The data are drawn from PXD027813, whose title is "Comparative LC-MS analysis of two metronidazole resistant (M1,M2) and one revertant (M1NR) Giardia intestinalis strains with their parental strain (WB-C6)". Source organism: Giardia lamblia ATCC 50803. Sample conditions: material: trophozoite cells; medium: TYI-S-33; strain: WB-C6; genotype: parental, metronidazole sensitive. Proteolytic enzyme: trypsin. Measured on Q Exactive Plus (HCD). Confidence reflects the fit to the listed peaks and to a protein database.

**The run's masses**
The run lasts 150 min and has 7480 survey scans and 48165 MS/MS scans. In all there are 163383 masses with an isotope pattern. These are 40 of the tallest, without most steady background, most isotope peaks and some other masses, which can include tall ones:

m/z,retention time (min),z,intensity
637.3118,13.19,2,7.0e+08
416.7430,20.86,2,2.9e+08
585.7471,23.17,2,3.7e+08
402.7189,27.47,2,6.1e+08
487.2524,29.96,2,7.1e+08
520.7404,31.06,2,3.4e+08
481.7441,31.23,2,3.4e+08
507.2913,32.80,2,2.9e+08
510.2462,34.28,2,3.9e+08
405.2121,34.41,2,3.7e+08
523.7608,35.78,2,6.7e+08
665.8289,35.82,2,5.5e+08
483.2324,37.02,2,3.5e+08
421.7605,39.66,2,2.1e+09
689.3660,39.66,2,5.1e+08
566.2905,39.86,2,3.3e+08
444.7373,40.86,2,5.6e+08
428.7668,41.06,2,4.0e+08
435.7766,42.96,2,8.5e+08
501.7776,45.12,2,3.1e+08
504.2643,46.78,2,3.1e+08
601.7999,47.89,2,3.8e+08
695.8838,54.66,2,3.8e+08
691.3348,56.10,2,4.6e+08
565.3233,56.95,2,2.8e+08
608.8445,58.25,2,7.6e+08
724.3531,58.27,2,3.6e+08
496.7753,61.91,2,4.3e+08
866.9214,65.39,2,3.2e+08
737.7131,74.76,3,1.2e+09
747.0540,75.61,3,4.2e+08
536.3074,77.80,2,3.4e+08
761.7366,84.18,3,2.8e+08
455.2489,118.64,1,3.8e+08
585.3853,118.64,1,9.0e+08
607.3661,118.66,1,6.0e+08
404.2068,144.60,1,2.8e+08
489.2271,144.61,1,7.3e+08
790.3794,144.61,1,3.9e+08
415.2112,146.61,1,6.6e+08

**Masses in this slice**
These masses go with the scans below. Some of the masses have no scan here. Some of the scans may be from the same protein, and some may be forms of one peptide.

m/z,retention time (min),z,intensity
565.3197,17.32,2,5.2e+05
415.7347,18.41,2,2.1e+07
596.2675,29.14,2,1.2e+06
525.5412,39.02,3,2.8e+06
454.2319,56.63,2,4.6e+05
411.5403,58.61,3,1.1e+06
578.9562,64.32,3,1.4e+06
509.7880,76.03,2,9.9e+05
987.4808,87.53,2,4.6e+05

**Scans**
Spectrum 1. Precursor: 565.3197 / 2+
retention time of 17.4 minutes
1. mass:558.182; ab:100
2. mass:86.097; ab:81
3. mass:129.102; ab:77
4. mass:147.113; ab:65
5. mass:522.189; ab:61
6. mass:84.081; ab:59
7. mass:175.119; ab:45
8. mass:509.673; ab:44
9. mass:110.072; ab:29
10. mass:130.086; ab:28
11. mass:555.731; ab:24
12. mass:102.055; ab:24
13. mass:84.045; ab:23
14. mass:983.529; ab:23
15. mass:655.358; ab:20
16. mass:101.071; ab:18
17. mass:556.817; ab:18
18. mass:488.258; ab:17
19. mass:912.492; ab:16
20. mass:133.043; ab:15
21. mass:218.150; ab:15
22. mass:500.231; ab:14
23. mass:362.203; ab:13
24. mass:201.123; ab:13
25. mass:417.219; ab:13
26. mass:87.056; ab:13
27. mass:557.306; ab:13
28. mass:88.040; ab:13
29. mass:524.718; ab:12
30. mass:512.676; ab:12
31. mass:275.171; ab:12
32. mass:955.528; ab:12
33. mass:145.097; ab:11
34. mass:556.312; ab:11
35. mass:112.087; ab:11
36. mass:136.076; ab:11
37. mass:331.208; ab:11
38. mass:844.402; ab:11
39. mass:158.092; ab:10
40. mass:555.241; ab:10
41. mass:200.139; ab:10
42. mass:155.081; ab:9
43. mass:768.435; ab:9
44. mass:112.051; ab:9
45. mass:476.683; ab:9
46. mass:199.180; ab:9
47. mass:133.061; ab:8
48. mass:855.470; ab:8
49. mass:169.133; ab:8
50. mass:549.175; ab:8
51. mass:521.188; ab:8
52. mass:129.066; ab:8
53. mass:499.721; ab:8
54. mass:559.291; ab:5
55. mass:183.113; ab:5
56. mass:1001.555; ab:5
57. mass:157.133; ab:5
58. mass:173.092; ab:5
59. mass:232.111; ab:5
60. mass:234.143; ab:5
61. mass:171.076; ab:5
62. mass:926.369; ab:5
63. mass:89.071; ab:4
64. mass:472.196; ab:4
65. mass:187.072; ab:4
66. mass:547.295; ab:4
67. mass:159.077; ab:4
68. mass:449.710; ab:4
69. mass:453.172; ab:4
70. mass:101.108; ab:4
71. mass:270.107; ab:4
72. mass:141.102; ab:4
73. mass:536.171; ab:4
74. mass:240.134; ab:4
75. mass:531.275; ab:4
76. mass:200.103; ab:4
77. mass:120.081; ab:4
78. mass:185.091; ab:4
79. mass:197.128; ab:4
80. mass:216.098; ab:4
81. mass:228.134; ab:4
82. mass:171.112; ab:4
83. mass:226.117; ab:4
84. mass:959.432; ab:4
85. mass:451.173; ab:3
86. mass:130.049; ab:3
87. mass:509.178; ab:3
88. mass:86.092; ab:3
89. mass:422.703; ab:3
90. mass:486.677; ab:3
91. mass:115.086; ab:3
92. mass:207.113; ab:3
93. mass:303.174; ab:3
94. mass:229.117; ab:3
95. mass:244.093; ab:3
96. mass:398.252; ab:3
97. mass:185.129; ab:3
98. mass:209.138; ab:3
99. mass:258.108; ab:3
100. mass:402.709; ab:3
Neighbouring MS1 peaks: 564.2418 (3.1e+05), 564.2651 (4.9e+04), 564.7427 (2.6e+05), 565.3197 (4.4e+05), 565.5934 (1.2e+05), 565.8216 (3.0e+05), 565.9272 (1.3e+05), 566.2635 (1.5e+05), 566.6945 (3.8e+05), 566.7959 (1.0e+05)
Ion assignments:
86.097  Imm-L/I
129.102  y(1)-18
147.113  y(1)
84.081  Imm-K-17
130.086  y(1)-17
102.055  Imm-E
84.045  Imm-E-18
983.529  b(9)
655.358  b(5)
101.071  Imm-Q
912.492  b(8)
218.150  y(2)
362.203  y(4)
201.123  y(2)-17
275.171  y(3)
955.528  y(9)-18
556.312  prec-18^2
112.087  Imm-R-17
200.139  y(2)-18
768.435  b(6)
855.470  b(7)
101.108  Imm-K
216.098  int. SGA
398.252  b(3)
Match: RLQQELSGAK (85%)
From: Uncharacterized protein (GL50803_0017536, A8B7S2)

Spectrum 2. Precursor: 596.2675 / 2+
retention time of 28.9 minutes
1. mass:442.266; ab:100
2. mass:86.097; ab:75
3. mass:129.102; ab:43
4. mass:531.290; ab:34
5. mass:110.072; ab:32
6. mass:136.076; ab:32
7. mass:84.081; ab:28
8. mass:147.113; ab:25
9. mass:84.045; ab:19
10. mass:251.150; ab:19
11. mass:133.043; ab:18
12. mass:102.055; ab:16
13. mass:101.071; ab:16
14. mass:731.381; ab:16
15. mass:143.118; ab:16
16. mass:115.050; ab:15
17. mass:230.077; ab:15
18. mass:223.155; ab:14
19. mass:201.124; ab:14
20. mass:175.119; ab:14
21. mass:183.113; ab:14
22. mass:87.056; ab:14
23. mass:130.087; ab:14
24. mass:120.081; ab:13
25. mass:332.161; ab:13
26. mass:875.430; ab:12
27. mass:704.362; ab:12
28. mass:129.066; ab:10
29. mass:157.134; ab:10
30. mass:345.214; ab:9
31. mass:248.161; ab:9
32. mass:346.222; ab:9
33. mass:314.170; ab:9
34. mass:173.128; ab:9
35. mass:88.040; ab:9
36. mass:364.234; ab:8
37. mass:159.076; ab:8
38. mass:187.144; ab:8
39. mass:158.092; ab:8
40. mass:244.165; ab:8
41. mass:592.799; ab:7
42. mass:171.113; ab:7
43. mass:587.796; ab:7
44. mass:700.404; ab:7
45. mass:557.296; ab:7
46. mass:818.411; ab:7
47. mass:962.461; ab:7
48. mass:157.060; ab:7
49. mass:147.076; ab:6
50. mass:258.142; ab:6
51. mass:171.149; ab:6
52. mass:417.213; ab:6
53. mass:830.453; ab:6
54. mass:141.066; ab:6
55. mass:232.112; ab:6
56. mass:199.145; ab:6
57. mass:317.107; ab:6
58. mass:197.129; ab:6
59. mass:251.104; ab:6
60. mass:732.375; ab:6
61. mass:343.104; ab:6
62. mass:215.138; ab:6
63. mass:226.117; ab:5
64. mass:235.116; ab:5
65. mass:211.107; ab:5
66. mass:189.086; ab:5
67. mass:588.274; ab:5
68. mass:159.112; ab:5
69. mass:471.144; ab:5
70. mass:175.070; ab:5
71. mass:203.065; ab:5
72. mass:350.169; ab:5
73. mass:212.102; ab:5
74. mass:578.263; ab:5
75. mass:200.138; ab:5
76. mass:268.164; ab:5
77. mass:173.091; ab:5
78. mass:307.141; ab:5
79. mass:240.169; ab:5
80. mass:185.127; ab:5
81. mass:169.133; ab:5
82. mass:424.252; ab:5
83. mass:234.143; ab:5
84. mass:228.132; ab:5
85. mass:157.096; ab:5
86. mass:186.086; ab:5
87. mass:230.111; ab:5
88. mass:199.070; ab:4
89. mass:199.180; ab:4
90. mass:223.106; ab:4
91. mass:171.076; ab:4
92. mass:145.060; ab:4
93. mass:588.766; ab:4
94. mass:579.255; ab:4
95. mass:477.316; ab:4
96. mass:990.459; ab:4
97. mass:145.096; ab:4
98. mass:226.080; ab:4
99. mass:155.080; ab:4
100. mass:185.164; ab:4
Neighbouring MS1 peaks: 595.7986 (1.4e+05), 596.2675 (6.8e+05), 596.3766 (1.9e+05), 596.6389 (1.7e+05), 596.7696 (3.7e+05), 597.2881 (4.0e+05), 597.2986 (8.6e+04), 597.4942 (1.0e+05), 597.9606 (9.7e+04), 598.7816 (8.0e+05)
Ion assignments:
442.266  y(4)
129.102  y(1)-18
84.081  Imm-K-17
147.113  y(1)
115.050  b(2)
230.077  b(3)
87.056  a(2)
130.087  y(1)-17
120.081  Imm-F
875.430  y(8)
704.362  y(6)
345.214  y(3)
248.161  y(2)
88.040  Imm-D
557.296  y(5)
818.411  y(7)
962.461  y(9)
317.107  b(4)
471.144  b(6)-17
424.252  y(4)-18
Match: GGDSGNFDPPTK (99%)
From: Uncharacterized protein (GL50803_0017536, A8B7S2)

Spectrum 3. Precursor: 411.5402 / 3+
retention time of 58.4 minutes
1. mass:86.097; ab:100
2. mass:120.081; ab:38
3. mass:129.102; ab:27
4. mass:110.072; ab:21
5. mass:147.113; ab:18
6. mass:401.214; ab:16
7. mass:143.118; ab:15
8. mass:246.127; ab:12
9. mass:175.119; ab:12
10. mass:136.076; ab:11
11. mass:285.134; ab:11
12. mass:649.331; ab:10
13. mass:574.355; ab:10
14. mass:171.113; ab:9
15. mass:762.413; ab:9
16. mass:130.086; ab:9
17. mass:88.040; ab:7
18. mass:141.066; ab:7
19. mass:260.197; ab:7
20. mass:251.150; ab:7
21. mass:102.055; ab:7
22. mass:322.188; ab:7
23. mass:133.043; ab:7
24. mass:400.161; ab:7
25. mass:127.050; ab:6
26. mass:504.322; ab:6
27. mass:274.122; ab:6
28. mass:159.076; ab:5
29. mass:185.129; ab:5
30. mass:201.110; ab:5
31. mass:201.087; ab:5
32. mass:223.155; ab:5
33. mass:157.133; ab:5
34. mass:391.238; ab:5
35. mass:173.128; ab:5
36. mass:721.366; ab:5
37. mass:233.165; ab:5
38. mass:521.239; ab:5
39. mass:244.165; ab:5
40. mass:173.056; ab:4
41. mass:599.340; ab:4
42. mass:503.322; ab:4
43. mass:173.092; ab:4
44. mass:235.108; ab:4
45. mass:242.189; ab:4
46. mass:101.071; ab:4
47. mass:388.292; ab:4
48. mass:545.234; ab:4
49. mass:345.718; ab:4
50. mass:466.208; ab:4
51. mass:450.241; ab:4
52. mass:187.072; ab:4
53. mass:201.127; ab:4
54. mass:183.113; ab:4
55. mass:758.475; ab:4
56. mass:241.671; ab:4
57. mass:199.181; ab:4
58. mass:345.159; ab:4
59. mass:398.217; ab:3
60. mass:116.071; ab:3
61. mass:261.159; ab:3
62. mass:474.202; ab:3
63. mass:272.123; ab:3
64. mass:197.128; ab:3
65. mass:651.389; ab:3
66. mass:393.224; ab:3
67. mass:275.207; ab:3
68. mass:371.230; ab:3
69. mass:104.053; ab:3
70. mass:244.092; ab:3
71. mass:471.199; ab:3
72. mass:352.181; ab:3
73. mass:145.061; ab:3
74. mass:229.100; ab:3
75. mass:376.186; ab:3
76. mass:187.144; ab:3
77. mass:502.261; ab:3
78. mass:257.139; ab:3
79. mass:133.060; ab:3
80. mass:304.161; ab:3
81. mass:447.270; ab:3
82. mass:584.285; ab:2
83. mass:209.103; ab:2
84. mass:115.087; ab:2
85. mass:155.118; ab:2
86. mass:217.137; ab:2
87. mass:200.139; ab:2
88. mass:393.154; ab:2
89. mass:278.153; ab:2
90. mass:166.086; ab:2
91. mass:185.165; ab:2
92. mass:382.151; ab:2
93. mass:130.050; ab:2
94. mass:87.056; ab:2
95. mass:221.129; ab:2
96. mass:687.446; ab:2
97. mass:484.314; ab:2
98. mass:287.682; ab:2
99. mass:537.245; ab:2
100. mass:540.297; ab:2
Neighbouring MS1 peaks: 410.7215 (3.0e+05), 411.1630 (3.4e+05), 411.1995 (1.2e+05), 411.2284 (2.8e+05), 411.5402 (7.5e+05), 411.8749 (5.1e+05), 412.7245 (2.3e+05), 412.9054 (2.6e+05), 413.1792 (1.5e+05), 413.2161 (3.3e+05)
Ion assignments:
86.097  Imm-L/I
120.081  Imm-F
110.072  Imm-H
401.214  y(3)
175.119  y(1)
649.331  y(5)
762.413  y(6)
88.040  Imm-D
102.055  Imm-E
400.161  int. DFH
159.076  a(2)
201.110  y(3)^2
450.241  y(7)^2
187.072  b(2)
398.217  int. FHI
471.199  b(4)
502.261  y(4)
304.161  y(2)
584.285  b(5)
Match: ADFHIFTPER (99%)
From: Uncharacterized protein (GL50803_0017536, A8B7S2)

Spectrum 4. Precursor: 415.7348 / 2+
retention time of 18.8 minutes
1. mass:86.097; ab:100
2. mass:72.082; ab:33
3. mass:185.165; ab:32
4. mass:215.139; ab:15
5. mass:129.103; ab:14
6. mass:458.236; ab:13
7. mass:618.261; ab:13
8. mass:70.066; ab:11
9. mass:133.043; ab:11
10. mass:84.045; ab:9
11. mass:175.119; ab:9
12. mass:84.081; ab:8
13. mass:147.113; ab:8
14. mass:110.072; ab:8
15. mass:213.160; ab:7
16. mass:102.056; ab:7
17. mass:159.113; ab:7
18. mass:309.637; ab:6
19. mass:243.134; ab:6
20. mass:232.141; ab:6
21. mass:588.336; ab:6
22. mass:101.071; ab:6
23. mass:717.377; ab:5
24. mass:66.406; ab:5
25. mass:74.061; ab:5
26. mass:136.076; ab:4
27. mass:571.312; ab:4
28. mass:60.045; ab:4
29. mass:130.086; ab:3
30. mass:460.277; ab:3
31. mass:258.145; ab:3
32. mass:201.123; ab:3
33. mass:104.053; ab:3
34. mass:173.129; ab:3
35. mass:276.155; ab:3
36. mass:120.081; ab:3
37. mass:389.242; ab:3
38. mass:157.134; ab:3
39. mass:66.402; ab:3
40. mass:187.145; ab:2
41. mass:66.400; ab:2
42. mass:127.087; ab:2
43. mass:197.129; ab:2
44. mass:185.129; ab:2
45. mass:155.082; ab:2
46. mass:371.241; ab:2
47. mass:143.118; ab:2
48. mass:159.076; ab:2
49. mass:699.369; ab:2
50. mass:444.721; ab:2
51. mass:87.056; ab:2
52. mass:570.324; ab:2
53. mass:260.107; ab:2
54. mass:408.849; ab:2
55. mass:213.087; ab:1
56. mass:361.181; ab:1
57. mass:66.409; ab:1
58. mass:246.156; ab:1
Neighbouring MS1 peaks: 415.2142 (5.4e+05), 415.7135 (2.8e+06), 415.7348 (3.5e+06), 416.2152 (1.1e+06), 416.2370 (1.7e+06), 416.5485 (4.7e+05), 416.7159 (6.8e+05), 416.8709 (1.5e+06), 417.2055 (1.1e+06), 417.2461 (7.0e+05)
Ion assignments:
86.097  Imm-L/I
215.139  a(2)
129.103  y(1)-18
84.045  Imm-E-18
84.081  Imm-K-17
147.113  y(1)
102.056  Imm-E
243.134  b(2)
588.336  y(5)
101.071  Imm-Q
717.377  y(6)
571.312  y(5)-17
130.086  y(1)-17
460.277  y(4)
258.145  y(2)-18
276.155  y(2)
389.242  y(3)
699.369  y(6)-18
570.324  y(5)-18
Match: LEQALEK (99%)
From: Uncharacterized protein (GL50803_0017536, A8B7S2)

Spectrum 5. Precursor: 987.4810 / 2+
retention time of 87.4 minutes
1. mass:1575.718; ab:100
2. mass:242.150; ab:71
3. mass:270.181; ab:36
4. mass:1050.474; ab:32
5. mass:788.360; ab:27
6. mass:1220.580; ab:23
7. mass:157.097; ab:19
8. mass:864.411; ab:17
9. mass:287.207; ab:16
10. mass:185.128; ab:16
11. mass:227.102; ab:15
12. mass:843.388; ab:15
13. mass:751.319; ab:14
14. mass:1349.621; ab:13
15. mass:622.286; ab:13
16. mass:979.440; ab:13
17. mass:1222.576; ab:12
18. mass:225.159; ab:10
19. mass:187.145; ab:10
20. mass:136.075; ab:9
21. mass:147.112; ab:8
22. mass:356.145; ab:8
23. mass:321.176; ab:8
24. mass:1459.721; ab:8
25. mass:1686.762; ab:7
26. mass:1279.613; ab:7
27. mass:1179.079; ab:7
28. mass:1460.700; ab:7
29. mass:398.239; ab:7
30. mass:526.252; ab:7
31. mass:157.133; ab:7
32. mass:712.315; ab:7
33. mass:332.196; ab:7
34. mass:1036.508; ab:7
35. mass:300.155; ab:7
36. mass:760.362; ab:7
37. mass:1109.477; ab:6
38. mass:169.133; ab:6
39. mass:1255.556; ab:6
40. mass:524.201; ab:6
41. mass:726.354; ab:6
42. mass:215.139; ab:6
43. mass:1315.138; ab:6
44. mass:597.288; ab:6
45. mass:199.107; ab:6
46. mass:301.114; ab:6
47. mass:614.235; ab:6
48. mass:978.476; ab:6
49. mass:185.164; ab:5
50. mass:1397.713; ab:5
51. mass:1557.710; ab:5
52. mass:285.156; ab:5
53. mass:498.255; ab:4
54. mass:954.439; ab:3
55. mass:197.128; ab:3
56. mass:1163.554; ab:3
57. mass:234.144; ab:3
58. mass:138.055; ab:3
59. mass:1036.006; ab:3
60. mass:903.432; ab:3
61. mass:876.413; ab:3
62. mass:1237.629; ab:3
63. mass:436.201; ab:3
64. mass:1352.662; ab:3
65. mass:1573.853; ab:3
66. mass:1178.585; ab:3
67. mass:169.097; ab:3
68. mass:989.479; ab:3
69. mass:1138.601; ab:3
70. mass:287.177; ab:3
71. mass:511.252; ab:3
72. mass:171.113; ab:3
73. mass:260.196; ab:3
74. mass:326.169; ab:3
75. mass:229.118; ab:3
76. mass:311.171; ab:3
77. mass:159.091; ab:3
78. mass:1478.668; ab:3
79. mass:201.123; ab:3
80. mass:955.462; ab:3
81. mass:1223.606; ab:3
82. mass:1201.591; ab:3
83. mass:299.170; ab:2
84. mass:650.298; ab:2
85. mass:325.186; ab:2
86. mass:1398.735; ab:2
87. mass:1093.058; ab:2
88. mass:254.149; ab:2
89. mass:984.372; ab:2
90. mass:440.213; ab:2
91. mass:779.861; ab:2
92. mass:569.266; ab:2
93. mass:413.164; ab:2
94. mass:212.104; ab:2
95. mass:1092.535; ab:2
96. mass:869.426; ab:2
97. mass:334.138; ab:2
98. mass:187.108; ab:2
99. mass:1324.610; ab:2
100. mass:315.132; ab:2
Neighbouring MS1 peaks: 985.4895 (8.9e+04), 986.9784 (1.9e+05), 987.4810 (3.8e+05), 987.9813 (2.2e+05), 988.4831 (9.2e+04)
Ion assignments:
1575.718  y(14)
242.150  int. LQ
270.181  b(3)
1050.474  y(9)
788.360  y(14)^2
1220.580  y(11)
157.097  b(2)
864.411  y(7)
185.128  int. IA
227.102  int. PE
843.388  y(15)-18^2
751.319  y(6)
1349.621  y(12)
622.286  y(5)
979.440  y(8)
147.112  y(1)
356.145  int. PEE
321.176  y(3)
1686.762  y(15)-17
398.239  b(4)
526.252  int. PEEGI
157.133  int. IA-28
300.155  int. EGI
597.288  int. PEEGIA
199.107  int. PE-28
978.476  prec-17^2
1557.710  y(14)-18
1163.554  y(10)
234.144  y(2)
436.201  y(4)
171.113  int. GI
229.118  int. DI
159.091  Imm-W
1478.668  y(13)
201.123  int. DI-28
779.861  y(14)-17^2
413.164  int. PEEG
1092.535  b(11)-17
Match: GVLQPEEGIADIEWDSSK isolated at M+1 (90%)

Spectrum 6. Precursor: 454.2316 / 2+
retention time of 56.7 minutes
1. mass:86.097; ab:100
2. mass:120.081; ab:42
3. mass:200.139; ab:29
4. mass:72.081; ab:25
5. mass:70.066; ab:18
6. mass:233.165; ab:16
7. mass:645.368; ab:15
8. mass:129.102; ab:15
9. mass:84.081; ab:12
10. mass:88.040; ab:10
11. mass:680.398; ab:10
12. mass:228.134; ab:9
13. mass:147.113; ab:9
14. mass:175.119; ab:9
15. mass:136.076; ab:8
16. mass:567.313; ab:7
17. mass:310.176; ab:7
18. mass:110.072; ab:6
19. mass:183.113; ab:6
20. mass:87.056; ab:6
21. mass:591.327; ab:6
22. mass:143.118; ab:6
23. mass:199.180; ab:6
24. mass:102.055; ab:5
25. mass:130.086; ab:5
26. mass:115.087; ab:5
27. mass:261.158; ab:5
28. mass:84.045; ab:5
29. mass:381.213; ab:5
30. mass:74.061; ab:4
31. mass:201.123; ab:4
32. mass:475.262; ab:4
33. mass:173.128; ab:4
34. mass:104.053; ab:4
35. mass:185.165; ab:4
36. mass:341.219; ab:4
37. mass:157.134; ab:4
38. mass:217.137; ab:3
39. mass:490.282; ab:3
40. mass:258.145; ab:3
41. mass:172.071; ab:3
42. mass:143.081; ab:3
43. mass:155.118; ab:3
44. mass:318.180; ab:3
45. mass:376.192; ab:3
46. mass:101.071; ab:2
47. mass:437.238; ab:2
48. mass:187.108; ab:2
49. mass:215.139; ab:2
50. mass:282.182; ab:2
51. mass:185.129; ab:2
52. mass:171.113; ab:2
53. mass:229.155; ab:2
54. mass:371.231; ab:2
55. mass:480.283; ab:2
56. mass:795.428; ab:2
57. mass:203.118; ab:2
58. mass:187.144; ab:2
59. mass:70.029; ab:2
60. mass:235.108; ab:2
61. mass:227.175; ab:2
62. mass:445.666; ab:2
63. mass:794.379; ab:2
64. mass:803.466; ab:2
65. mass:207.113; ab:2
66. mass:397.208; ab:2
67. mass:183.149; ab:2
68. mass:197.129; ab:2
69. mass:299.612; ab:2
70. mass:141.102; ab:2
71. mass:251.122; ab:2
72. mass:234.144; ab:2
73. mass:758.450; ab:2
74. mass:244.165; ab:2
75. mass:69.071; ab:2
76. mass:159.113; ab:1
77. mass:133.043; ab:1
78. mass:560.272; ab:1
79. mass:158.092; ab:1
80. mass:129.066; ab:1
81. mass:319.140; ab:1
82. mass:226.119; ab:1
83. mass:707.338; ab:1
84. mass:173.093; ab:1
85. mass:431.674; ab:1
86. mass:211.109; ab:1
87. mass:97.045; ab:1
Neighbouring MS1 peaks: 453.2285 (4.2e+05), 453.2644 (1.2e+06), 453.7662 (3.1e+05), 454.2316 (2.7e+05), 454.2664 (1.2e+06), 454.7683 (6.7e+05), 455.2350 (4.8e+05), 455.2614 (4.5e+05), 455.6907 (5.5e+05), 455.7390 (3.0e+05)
Ion assignments:
86.097  Imm-L/I
120.081  Imm-F
129.102  y(1)-18
84.081  Imm-K-17
147.113  y(1)
136.076  Imm-Y
310.176  y(2)
183.113  b(2)-18
130.086  y(1)-17
201.123  b(2)
173.128  a(2)
794.379  y(6)
397.208  y(3)
560.272  y(4)
707.338  y(5)
Match: LSFYSYK (99%)
From: Uncharacterized protein (GL50803_0092132, A8B867)

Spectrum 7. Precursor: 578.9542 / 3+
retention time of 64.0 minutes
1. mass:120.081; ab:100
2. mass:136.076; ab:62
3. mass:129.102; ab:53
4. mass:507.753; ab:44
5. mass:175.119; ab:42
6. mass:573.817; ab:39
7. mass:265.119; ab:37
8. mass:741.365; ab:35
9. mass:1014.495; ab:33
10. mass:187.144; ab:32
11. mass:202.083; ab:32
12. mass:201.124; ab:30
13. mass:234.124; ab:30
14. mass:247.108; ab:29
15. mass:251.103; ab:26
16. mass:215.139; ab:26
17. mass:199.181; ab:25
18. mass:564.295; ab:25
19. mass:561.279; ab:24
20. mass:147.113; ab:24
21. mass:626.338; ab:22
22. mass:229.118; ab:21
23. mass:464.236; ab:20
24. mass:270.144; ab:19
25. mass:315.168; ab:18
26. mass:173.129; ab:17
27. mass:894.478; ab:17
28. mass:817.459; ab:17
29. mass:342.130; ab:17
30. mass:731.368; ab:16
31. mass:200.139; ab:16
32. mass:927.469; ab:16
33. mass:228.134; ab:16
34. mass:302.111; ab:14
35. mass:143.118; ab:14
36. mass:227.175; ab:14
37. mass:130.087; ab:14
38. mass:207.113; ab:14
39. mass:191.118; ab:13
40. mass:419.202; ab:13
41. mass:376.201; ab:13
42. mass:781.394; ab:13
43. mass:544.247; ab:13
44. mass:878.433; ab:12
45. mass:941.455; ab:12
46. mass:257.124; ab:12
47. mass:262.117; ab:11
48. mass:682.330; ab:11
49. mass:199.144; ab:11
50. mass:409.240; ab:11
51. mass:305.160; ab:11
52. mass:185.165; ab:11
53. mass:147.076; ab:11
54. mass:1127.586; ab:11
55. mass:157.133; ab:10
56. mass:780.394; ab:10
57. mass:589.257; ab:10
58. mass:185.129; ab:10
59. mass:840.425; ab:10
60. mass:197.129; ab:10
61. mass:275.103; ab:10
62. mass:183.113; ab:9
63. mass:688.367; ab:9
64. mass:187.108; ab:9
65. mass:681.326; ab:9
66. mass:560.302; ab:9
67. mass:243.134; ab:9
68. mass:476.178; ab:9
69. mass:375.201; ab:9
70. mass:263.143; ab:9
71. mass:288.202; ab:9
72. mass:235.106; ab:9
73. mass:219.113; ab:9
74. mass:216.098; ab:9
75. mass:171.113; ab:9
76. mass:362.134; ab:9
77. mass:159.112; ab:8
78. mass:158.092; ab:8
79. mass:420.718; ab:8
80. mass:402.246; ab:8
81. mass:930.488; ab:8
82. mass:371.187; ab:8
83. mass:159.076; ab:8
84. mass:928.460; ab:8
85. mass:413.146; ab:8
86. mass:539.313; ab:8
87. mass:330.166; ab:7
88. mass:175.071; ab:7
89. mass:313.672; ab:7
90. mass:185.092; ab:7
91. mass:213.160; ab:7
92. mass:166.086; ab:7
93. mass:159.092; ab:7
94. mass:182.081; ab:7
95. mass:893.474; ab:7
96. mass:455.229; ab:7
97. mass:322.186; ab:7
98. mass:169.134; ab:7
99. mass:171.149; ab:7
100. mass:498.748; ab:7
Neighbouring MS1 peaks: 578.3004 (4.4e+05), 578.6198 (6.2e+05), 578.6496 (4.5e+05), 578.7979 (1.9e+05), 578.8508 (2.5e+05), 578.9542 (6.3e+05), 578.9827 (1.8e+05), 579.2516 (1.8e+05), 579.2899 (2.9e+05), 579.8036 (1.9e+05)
Ion assignments:
136.076  Imm-Y
507.753  y(9)^2
175.119  y(1)
265.119  a(2)
741.365  y(6)
1014.495  y(9)
564.295  y(10)^2
626.338  y(5)
464.236  y(8)^2
315.168  int. SNI
927.469  y(8)
305.160  y(5)-17^2
1127.586  y(10)
589.257  b(5)-18
840.425  y(7)
275.103  b(2)-18
476.178  b(4)-18
288.202  y(2)
362.134  b(3)-18
158.092  y(1)-17
420.718  y(7)^2
402.246  y(3)
371.187  y(6)^2
539.313  y(4)
313.672  y(5)^2
455.229  y(8)-18^2
498.748  y(9)-18^2
Match: EYSNILSSVDSHNLR isolated at M+1 (99%)
From: Uncharacterized protein (GL50803_0017536, A8B7S2)

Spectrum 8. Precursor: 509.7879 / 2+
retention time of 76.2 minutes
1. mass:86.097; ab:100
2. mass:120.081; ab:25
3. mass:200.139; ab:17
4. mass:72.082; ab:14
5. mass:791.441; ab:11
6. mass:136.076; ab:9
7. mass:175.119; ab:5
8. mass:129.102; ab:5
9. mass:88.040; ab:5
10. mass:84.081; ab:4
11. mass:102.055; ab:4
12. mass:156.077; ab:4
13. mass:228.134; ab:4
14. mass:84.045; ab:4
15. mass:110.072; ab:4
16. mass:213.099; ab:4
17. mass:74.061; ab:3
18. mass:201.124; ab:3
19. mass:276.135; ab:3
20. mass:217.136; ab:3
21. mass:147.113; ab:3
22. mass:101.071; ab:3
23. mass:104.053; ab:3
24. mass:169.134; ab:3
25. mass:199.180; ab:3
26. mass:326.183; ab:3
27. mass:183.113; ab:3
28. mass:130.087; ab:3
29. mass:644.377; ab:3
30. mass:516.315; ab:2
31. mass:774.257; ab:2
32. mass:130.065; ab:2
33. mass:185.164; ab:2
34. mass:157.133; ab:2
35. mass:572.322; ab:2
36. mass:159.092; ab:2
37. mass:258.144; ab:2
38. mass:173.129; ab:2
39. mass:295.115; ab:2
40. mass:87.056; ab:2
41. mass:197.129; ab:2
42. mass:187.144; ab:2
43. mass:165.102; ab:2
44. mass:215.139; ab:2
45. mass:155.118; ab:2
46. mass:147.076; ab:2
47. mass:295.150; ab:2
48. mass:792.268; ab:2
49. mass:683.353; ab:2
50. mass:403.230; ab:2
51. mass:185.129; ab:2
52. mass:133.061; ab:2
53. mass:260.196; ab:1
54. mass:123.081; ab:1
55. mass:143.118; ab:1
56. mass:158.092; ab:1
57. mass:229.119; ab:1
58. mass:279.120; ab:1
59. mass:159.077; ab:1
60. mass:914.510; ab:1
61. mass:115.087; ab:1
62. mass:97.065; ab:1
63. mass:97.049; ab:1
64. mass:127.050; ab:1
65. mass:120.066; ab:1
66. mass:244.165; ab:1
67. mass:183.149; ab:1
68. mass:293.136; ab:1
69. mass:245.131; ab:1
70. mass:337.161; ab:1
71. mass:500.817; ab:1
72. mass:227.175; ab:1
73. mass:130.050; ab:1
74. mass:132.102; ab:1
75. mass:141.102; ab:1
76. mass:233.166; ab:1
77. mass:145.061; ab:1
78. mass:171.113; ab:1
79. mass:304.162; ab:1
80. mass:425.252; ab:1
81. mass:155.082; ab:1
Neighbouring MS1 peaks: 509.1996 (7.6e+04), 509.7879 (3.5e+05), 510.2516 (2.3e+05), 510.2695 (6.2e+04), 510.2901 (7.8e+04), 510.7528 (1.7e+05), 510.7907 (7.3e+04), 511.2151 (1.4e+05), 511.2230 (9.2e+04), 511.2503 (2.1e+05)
Ion assignments:
86.097  Imm-L/I
120.081  Imm-F
200.139  a(2)
72.082  Imm-V
791.441  y(6)
175.119  y(1)
102.055  Imm-E
228.134  b(2)
84.045  Imm-E-18
201.124  int. VE-28
276.135  int. FQ
101.071  Imm-Q
644.377  y(5)
516.315  y(4)
87.056  a(1)
403.230  y(3)
158.092  y(1)-17
229.119  int. VE
304.162  y(2)
Match: NIFQLVER (99%)
From: Uncharacterized protein (GL50803_003345, A8B671)

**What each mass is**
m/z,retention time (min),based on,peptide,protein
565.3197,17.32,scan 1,RLQQELSGAK,Uncharacterized protein (A8B7S2)
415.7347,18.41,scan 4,LEQALEK,Uncharacterized protein (A8B7S2)
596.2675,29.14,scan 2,GGDSGNFDPPTK,Uncharacterized protein (A8B7S2)
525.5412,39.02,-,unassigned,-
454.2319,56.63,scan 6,LSFYSYK,Uncharacterized protein (A8B867)
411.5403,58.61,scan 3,ADFHIFTPER,Uncharacterized protein (A8B7S2)
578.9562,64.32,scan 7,EYSNILSSVDSHNLR isolated at M+1,Uncharacterized protein (A8B7S2)
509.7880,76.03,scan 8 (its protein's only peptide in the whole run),NIFQLVER,Uncharacterized protein (A8B671) (rests on one peptide)
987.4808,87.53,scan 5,GVLQPEEGIADIEWDSSK isolated at M+1,-

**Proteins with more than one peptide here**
- Scans 1, 2, 3, 4 and 7: 5 peptides of Uncharacterized protein (GL50803_0017536, A8B7S2). These scans cover residues 5-14, 143-149, 288-302, 344-353 and 359-370 of its 433 residues.